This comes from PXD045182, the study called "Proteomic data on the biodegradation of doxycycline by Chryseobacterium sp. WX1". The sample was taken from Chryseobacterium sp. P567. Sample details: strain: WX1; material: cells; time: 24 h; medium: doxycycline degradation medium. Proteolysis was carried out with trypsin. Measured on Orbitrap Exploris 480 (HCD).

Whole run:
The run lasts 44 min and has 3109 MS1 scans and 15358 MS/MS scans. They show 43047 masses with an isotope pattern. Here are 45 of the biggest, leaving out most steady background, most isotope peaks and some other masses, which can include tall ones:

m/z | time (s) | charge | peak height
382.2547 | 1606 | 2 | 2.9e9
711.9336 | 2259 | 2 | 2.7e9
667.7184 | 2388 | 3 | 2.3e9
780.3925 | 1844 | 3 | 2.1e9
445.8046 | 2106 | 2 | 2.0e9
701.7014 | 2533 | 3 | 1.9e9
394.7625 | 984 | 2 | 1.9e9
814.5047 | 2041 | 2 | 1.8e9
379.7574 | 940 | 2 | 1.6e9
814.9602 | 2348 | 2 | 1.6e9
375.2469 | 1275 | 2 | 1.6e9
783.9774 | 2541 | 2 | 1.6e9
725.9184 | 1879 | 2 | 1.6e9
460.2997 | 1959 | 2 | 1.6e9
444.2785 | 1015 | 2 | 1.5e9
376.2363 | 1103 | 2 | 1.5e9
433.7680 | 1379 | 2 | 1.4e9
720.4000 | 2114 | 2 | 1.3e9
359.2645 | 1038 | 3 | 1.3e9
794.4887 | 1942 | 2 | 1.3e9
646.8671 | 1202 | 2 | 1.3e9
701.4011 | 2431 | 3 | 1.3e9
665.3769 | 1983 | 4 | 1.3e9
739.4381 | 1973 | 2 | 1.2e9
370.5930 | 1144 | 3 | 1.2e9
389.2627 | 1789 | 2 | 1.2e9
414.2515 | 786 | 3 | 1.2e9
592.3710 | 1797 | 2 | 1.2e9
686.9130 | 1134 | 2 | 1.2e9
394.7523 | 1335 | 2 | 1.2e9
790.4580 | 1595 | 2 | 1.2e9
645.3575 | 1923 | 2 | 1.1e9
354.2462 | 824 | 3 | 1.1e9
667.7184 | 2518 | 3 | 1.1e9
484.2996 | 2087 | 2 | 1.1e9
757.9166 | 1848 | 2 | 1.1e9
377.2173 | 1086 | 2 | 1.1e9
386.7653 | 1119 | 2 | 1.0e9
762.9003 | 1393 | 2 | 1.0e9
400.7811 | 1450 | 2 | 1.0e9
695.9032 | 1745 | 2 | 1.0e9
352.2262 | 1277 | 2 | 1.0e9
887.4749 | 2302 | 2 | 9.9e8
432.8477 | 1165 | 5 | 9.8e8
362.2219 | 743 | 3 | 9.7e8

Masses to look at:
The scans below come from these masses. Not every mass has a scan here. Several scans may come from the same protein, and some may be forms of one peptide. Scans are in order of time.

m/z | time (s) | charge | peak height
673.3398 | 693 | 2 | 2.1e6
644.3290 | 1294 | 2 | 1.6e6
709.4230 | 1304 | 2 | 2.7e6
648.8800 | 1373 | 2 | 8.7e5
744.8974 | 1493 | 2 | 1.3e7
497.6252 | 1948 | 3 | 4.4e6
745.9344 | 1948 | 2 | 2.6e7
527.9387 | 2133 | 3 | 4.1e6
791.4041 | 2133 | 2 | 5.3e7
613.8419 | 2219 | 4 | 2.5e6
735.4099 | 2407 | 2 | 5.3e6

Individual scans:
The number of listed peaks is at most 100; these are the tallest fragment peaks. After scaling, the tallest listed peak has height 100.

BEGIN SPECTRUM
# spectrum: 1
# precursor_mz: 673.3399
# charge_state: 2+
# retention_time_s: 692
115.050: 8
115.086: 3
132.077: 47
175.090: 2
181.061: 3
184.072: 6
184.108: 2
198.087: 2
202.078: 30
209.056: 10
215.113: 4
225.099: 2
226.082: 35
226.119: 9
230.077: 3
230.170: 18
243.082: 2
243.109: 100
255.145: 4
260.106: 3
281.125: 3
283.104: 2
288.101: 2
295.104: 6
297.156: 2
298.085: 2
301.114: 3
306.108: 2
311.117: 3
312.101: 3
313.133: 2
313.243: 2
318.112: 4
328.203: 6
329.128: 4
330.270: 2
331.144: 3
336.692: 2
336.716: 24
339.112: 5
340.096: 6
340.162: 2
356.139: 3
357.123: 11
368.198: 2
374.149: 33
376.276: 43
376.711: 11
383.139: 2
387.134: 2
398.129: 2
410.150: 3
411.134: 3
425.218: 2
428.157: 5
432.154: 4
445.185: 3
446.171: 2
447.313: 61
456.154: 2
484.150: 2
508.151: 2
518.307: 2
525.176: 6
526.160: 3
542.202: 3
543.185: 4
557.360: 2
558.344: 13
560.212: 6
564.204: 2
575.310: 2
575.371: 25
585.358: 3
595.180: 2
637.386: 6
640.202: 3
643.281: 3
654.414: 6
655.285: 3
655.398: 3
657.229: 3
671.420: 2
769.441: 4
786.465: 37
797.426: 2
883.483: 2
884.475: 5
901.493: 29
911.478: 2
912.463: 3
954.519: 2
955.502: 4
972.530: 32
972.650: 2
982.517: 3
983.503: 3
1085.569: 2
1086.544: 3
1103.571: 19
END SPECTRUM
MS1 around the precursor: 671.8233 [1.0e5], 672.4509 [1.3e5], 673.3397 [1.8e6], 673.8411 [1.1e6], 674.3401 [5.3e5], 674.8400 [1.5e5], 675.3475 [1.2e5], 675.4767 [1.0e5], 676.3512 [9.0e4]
What each peak is:
y1	376.276
y2	447.313
y3	575.371
y5	786.465
y6	901.493
y7	972.530
y8	1103.571
b2	243.109
b3	374.149
b4	445.185
b5	560.212
y3-H2O	557.360
y3-NH3	558.344
y4-H2O	654.414
y4-NH3	655.398
y5-NH3	769.441
y6-H2O	883.483
y6-NH3	884.475
y7-H2O	954.519
y7-NH3	955.502
y8-H2O	1085.569
y8-NH3	1086.544
b2-H2O	225.099
b2-NH3	226.082
b3-H2O	356.139
b3-NH3	357.123
b4-NH3	428.157
b5-H2O	542.202
b5-NH3	543.185
b6-NH3	657.229
a2	215.113
PQ internal	226.119
DN internal	230.077
QM internal	260.106
PQA internal	297.156
ADN internal	301.114
MAD internal	318.112
QMA internal	331.144
NPQ internal	340.162
MADN internal	432.154
QMAD internal	446.171
tag ion	230.170
Putative peptide: NQMADNPQAK[+229.1629]
Match confidence: almost certain
Could also be: nothing close
Source protein: Aminopeptidase N (EU348_04220, A0A411DJC4, Chryseobacterium indologenes)

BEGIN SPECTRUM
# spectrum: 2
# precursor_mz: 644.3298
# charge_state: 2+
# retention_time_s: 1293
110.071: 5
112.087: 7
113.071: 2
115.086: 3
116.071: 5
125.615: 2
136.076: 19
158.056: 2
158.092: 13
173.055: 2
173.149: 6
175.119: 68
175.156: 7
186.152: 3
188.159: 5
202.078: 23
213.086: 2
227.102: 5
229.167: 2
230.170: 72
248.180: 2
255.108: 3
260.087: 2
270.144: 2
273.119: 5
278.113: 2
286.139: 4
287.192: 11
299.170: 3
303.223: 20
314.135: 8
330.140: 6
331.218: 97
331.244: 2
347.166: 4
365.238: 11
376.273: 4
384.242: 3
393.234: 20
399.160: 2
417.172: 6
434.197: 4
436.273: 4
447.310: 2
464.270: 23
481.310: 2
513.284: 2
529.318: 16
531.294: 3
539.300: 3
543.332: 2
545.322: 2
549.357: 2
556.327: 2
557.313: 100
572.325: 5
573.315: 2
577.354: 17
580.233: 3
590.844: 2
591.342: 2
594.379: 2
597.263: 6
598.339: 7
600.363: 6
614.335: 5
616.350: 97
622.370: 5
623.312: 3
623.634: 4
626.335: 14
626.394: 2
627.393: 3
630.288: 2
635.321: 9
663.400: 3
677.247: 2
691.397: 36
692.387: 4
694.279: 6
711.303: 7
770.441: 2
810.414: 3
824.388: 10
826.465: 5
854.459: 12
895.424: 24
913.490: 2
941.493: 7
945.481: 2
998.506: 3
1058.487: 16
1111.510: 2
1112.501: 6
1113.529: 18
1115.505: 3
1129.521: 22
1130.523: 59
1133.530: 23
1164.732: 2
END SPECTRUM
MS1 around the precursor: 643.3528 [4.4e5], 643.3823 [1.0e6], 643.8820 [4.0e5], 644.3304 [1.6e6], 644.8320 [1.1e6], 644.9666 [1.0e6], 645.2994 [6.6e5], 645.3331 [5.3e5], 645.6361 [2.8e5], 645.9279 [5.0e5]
What each peak is:
y1	175.119
y3	347.166
y4	434.197
y5	597.263
y6	711.303
y7	824.388
y8	895.424
b1	393.234
b2	464.270
b3	577.354
b4	691.397
b5	854.459
b6	941.493
b7	998.506
b8	1113.529
y1-NH3	158.092
y2-NH3	273.119
y3-NH3	330.140
y4-NH3	417.172
y5-NH3	580.233
y6-NH3	694.279
a1	365.238
a2	436.273
a3	549.357
a4	663.400
a5	826.465
a6	913.490
precursor-H2O^2	635.321
SGD internal	260.087
ALN internal	299.170
Imm-R-NH3	112.087
Imm-Y	136.076
tag ion	230.170
Putative peptide: [+229.1629]-YALNYSGDR
Match confidence: almost certain
Could also be: nothing close
Source protein: DUF3857 domain-containing protein (EU348_06140, A0A411DK98, Chryseobacterium indologenes)

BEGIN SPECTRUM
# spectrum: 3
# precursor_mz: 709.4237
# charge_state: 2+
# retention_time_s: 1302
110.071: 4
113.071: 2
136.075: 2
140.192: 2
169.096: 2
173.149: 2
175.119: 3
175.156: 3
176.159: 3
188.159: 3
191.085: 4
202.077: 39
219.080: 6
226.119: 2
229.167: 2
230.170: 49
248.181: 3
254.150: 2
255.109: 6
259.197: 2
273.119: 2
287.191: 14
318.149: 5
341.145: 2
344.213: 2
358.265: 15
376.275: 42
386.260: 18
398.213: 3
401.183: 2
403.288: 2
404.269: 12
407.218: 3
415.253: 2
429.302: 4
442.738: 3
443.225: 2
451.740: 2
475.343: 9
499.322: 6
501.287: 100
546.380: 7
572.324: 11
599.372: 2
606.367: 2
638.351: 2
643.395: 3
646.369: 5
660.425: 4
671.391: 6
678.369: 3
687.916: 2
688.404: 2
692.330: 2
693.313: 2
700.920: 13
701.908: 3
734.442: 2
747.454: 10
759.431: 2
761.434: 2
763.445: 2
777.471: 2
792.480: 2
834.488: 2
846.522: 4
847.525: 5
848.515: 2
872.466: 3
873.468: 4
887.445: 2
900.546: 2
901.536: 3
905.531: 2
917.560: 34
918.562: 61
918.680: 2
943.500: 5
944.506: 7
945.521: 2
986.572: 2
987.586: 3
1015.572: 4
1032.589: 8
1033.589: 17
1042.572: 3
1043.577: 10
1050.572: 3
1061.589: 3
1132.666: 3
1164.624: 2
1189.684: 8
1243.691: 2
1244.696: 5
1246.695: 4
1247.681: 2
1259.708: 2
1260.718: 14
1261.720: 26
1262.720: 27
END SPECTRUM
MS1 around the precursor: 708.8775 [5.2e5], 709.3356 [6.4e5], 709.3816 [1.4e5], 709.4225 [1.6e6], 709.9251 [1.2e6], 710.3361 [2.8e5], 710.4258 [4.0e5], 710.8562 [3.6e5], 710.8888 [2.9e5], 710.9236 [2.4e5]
What each peak is:
y1	376.275
y2	475.343
y3	546.380
y4	660.425
y5	747.454
y6	846.522
y7	917.560
y8	1032.589
b1	287.191
b2	386.260
b3	501.287
b4	572.324
b5	671.391
b7	872.466
b8	943.500
b9	1042.572
y4-NH3	643.395
y6-NH3^2	415.253
a1	259.197
a2	358.265
SNA-H2O internal	255.109
SNA internal	273.119
tag ion	230.170
Putative peptide: [+229.1629]-GVN[+0.9840]AVSNAVK[+229.1629]
Match confidence: almost certain
Could also be: nothing close
Source protein: a variant or close relative of Aminopeptidase N (EU348_04220, A0A411DJC4, Chryseobacterium indologenes)

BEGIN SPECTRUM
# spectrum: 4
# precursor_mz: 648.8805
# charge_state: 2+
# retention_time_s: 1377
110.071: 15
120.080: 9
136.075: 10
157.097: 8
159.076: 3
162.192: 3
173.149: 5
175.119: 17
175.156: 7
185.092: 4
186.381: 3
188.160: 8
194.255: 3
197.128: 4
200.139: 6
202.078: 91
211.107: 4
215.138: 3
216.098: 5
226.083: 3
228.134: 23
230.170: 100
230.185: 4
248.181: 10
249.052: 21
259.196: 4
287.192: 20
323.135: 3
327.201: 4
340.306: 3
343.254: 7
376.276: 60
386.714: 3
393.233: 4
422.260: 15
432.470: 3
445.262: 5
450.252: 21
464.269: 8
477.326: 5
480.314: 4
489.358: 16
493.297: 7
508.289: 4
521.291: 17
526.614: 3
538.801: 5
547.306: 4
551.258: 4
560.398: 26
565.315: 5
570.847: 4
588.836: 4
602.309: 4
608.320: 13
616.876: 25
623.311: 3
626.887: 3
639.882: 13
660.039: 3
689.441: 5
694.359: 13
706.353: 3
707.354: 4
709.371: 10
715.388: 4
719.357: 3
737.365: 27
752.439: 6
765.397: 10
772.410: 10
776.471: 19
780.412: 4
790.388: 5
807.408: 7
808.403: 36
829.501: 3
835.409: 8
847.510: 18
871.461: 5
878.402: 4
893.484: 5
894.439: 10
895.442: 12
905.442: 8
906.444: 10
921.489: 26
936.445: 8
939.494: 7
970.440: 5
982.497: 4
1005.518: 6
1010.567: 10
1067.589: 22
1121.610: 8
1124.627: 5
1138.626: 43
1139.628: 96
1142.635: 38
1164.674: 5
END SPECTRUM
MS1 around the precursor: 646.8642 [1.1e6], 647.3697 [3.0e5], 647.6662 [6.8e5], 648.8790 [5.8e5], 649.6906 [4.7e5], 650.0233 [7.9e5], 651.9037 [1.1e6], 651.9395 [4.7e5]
What each peak is:
y1	376.276
y2	489.358
y3	560.398
y4	689.441
y5	776.471
y6	847.510
y7	1010.567
b1	287.192
b2	450.252
b3	521.291
b4	608.320
b5	737.365
b6	808.403
b7	921.489
y6-H2O	829.501
b5-H2O	719.357
b6-H2O	790.388
a1	259.196
a2	422.260
a3	493.297
a5	709.371
a6	780.412
precursor-H2O^2	639.882
Imm-Y	136.075
tag ion	230.170
Putative peptide: [+229.1629]-GYASEALK[+229.1629]
Match confidence: almost certain
Could also be: nothing close
Source protein: Protein N-acetyltransferase, RimJ/RimL family (SAMN05421785_101364, A0A1N7KAY3, Chryseobacterium gambrini)

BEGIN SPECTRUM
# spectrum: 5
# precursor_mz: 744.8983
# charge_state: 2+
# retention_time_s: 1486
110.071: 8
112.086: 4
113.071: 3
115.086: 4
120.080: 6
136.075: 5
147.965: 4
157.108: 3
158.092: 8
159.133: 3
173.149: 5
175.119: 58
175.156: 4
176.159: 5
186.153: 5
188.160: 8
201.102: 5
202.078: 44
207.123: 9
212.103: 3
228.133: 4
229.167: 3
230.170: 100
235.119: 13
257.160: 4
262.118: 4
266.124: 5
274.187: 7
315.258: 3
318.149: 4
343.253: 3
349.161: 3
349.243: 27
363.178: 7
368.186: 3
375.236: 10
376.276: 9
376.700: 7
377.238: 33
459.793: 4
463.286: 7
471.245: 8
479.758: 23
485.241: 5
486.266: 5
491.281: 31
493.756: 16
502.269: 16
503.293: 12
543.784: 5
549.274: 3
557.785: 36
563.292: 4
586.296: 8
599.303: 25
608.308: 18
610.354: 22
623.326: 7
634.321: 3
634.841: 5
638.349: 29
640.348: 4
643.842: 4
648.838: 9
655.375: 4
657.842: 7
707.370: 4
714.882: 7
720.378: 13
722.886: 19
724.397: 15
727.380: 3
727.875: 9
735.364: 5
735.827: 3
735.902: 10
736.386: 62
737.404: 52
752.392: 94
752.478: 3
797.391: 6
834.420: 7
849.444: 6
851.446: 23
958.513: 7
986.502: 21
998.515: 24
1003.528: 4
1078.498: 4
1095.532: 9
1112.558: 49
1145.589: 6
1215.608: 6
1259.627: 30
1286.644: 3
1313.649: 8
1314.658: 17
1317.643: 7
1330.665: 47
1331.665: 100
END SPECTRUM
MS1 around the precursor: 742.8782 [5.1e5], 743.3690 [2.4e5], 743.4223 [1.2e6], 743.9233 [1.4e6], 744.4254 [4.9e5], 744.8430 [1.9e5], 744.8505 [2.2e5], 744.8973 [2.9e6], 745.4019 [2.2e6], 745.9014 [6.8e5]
What each peak is:
y1	175.119
y2	274.187
y3	375.236
y4	503.293
y5	640.348
y6	737.404
y7	851.446
y8	998.515
y9	1112.558
b1	377.238
b2	491.281
b3	638.349
b4	752.392
b5	849.444
b6	986.502
b6^2	493.756
b7^2	557.785
b8	1215.608
b8^2	608.308
b9^2	657.842
y1-H2O	157.108
y1-NH3	158.092
y2-NH3	257.160
y4-NH3	486.266
y5-NH3	623.326
y6-NH3	720.378
y7-NH3	834.420
y9-NH3	1095.532
b4-NH3	735.364
b6-NH3^2	485.241
b7-NH3^2	549.274
b8-H2O^2	599.303
b9-H2O^2	648.838
a1	349.243
a2	463.286
a3	610.354
a4	724.397
a6	958.513
precursor-NH3^2	736.386
PH-CO internal	207.123
NP internal	212.103
PH internal	235.119
NF internal	262.118
HQ internal	266.124
NPH internal	349.161
PHQ internal	363.178
PHQTV internal	563.292
Imm-H	110.071
Imm-R-NH3	112.086
Imm-F	120.080
tag ion	230.170
Putative peptide: [+229.1629]-FNFNPHQTVR
Match confidence: almost certain
Could also be: nothing close
Source protein: Uncharacterized protein (EG352_13240, A0A1Z3W5A7, Chryseobacterium indologenes)

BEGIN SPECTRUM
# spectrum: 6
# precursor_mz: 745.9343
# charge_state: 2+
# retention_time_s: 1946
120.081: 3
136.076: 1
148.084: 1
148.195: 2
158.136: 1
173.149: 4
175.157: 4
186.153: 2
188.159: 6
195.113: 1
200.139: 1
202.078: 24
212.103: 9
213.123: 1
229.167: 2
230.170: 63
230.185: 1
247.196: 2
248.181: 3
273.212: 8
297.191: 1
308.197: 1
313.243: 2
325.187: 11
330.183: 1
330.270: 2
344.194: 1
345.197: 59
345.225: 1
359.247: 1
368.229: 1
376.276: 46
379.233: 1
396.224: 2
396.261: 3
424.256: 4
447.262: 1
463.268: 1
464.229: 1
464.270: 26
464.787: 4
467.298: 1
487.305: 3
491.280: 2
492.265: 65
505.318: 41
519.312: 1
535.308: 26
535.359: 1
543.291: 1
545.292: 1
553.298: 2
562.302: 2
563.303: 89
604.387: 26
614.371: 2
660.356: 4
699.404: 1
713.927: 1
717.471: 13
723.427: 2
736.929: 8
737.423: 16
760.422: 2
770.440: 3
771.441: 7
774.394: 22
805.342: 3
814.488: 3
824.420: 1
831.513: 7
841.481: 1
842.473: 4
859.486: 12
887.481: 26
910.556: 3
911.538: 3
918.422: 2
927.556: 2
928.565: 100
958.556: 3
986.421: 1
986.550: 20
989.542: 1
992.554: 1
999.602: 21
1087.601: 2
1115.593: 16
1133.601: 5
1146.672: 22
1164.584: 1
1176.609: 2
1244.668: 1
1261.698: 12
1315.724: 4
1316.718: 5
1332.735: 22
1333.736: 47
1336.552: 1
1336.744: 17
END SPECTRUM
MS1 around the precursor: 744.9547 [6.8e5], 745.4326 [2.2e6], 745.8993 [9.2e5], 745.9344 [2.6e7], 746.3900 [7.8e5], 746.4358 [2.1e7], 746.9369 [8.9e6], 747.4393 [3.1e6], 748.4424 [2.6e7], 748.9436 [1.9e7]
What each peak is:
y1	376.276
y2	505.318
y3	604.387
y4	717.471
y5	831.513
y6	928.565
y6^2	464.787
y7	999.602
y8	1146.672
b1	345.197
b2	492.265
b3	563.303
b4	660.356
b5	774.394
b6	887.481
b7	986.550
b8	1115.593
y1-NH3	359.247
y2-H2O	487.305
y5-NH3	814.488
y6-H2O	910.556
y6-NH3	911.538
b3-H2O	545.292
a2	464.270
a3	535.308
a6	859.486
a7	958.556
a8	1087.601
precursor-H2O^2	736.929
precursor-NH3^2	737.423
PN internal	212.103
PNL internal	325.187
APNL internal	396.224
PNLV internal	424.256
PNLVE internal	553.298
Imm-F	120.081
tag ion	230.170
Putative peptide: [+229.1629]-DFAPNLVEK[+229.1629]
Match confidence: almost certain
Could also be: nothing close
Source protein: DUF3857 domain-containing protein (EU348_06140, A0A411DK98, Chryseobacterium indologenes)

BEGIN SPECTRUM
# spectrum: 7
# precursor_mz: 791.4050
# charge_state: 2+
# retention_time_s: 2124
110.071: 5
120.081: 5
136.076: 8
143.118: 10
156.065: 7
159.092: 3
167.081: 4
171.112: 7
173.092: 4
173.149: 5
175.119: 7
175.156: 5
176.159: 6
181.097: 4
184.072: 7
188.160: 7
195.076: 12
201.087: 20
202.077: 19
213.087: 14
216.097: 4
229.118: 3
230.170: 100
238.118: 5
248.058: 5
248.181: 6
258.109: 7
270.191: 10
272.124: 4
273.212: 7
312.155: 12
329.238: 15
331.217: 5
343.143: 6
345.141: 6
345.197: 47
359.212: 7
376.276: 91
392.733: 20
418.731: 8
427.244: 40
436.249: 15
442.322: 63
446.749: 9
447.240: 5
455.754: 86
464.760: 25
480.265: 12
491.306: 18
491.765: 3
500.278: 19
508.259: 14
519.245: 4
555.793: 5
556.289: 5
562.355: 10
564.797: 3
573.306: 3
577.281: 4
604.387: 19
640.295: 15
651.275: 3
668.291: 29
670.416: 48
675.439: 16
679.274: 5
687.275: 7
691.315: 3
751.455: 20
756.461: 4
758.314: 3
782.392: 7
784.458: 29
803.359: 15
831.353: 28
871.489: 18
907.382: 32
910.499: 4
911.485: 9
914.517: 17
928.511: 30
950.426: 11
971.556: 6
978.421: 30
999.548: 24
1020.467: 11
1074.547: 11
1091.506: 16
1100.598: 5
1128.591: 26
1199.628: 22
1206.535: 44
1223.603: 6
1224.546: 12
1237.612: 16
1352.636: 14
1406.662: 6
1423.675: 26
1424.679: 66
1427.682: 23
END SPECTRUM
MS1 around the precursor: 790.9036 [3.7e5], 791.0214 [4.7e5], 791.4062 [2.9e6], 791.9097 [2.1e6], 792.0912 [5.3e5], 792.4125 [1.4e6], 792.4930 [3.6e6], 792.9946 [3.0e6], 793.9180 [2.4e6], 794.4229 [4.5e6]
What each peak is:
y1	376.276
y2	491.306
y3	604.387
y4	751.455
y5	914.517
y6	1074.547
y7	1237.612
b1	345.197
b2	508.259
b3	668.291
b4	831.353
b5	978.421
b6	1091.506
b7	1206.535
a2	480.265
a3	640.295
a4	803.359
a5	950.426
precursor-H2O^2	782.392
Imm-F	120.081
Imm-Y	136.076
tag ion	230.170
Putative peptide: [+229.1629]-DYC[+57.0215]YFLDK[+229.1629]
Match confidence: almost certain
Could also be: nothing close
Source protein: DUF3857 domain-containing protein (EU348_06140, A0A411DK98, Chryseobacterium indologenes)

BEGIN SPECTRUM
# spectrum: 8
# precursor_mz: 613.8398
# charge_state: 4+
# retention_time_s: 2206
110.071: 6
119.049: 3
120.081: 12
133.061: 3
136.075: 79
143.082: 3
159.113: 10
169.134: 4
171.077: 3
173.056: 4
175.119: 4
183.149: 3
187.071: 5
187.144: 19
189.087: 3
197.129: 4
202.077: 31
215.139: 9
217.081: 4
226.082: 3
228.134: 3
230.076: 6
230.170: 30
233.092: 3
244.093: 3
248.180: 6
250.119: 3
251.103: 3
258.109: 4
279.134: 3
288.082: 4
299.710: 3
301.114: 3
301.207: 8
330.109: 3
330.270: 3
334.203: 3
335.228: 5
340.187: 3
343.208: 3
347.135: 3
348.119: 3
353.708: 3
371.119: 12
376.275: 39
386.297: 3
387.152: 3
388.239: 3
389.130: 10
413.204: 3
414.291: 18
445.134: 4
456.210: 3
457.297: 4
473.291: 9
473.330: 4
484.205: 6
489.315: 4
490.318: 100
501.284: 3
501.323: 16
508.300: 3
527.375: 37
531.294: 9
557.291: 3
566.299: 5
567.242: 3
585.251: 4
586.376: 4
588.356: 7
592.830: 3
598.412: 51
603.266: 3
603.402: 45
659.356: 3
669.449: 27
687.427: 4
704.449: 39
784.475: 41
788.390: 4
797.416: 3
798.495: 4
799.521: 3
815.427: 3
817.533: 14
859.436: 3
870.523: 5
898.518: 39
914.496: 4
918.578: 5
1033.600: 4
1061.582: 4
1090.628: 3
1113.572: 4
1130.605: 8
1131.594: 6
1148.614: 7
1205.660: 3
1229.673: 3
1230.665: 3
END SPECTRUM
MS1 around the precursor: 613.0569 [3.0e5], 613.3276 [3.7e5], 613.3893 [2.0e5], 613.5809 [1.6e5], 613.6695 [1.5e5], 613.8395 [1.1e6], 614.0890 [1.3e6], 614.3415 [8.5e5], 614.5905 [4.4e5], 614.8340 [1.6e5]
What each peak is:
y1	376.275
y2	490.318
y3	603.402
y4	704.449
y5	817.533
y6	918.578
y7	1033.600
y8	1090.628
y9	1205.660
b1	301.207
b2	414.291
b3	527.375
b4	598.412
b5	669.449
b6	784.475
b7	898.518
b8	1061.582
b9	1148.614
y2-NH3	473.291
y3-NH3	586.376
y4-NH3	687.427
y5-H2O	799.521
y7-H2O^2	508.300
b9-H2O	1130.605
b9-NH3	1131.594
b10-H2O	1229.673
b10-NH3	1230.665
a2	386.297
a7	870.523
AA internal	143.082
N[+0.9840]G internal	173.056
AD internal	187.071
TL-CO internal	187.144
N[+0.9840]T-CO internal	189.087
TL-H2O internal	197.129
TL internal	215.139
N[+0.9840]T internal	217.081
LN internal	228.134
DN internal	230.076
YS-H2O internal	233.092
YS internal	251.103
AAD internal	258.109
N[+0.9840]GN[+0.9840] internal	288.082
ADN internal	301.114
VN[+0.9840]GN[+0.9840] internal	387.152
N[+0.9840]GN[+0.9840]T internal	389.130
Imm-Y	136.075
tag ion	230.170
Putative peptide: [+229.1629]-AILAADNYSVN[+0.9840]GN[+0.9840]TLTLNK[+229.1629]
Match confidence: about even
Could also be: [+229.1629]-ALLAADNYSVN[+0.9840]GN[+0.9840]TLTLNK[+229.1629], about even
Leucine and isoleucine cannot be told apart here.
Source protein: META domain-containing protein (EU348_15030, A0A411DPZ2, Chryseobacterium indologenes)

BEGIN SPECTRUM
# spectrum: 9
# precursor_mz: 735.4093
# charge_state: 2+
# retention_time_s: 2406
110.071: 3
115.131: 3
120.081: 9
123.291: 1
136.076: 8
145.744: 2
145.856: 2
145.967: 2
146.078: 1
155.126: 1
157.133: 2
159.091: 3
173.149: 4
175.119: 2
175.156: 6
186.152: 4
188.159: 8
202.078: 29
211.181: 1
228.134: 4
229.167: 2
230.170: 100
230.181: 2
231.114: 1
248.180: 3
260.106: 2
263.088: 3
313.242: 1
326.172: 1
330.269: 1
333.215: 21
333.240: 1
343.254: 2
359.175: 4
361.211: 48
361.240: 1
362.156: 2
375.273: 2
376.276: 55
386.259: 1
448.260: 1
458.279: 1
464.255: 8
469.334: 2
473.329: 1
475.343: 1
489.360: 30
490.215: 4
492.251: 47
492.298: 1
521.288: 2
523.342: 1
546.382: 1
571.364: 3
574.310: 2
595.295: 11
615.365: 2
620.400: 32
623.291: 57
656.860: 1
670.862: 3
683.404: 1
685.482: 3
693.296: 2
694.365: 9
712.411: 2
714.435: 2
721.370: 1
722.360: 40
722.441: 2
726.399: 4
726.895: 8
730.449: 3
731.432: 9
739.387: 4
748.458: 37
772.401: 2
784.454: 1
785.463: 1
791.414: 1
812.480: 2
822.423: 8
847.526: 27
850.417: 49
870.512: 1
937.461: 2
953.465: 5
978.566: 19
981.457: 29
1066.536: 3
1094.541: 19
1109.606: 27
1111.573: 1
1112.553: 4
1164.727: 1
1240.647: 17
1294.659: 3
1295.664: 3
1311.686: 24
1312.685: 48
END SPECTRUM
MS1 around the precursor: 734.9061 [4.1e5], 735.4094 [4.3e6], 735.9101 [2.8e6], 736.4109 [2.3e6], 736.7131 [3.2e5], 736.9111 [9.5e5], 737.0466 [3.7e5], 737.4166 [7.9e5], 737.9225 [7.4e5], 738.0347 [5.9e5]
What each peak is:
y1	376.276
y2	489.360
y3	620.400
y4	748.458
y5	847.526
y6	978.566
y7	1109.606
b1	361.211
b2	492.251
b3	623.291
b4	722.360
b5	850.417
b6	981.457
b7	1094.541
y4-H2O	730.449
y4-NH3	731.432
a1	333.215
a2	464.255
a3	595.295
a4	694.365
a5	822.423
a6	953.465
precursor-H2O^2	726.399
precursor-NH3^2	726.895
VQ internal	228.134
MV internal	231.114
QM internal	260.106
MM internal	263.088
MVQ internal	359.175
MMV internal	362.156
MMVQ internal	490.215
tag ion	230.170
Putative peptide: [+229.1629]-MMMVQMLK[+229.1629]
Match confidence: almost certain
Could also be: nothing close
Source protein: Aminopeptidase N (EU348_04220, A0A411DJC4, Chryseobacterium indologenes)

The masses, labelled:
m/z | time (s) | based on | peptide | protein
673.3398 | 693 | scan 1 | NQMADNPQAK[+229.1629] | Aminopeptidase N (A0A411DJC4)
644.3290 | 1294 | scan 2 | [+229.1629]-YALNYSGDR | DUF3857 domain-containing protein (A0A411DK98)
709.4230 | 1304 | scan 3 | [+229.1629]-GVN[+0.9840]AVSNAVK[+229.1629] | a variant or close relative of Aminopeptidase N (A0A411DJC4)
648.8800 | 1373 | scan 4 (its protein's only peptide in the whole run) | [+229.1629]-GYASEALK[+229.1629] | Protein N-acetyltransferase, RimJ/RimL family (A0A1N7KAY3) (rests on one peptide)
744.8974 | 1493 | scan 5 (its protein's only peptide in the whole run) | [+229.1629]-FNFNPHQTVR | Uncharacterized protein (A0A1Z3W5A7) (rests on one peptide)
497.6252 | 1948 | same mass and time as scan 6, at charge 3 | [+229.1629]-DFAPNLVEK[+229.1629] | DUF3857 domain-containing protein (A0A411DK98)
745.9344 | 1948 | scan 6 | [+229.1629]-DFAPNLVEK[+229.1629] | DUF3857 domain-containing protein (A0A411DK98)
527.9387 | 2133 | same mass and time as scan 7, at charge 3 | [+229.1629]-DYC[+57.0215]YFLDK[+229.1629] | DUF3857 domain-containing protein (A0A411DK98)
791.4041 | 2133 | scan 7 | [+229.1629]-DYC[+57.0215]YFLDK[+229.1629] | DUF3857 domain-containing protein (A0A411DK98)
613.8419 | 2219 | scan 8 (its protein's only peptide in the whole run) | [+229.1629]-AILAADNYSVN[+0.9840]GN[+0.9840]TLTLNK[+229.1629] (I or L uncertain) | META domain-containing protein (A0A411DPZ2) (rests on one peptide)
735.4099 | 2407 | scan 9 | [+229.1629]-MMMVQMLK[+229.1629] | Aminopeptidase N (A0A411DJC4)

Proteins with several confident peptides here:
- Scans 1, 3 and 9: 3 peptides of Aminopeptidase N (EU348_04220, A0A411DJC4, Chryseobacterium indologenes) or of its close relatives.
- Scans 2, 6 and 7: 3 peptides of DUF3857 domain-containing protein (EU348_06140, A0A411DK98, Chryseobacterium indologenes). These scans cover residues 46-53, 277-285 and 487-495 of its 673 residues.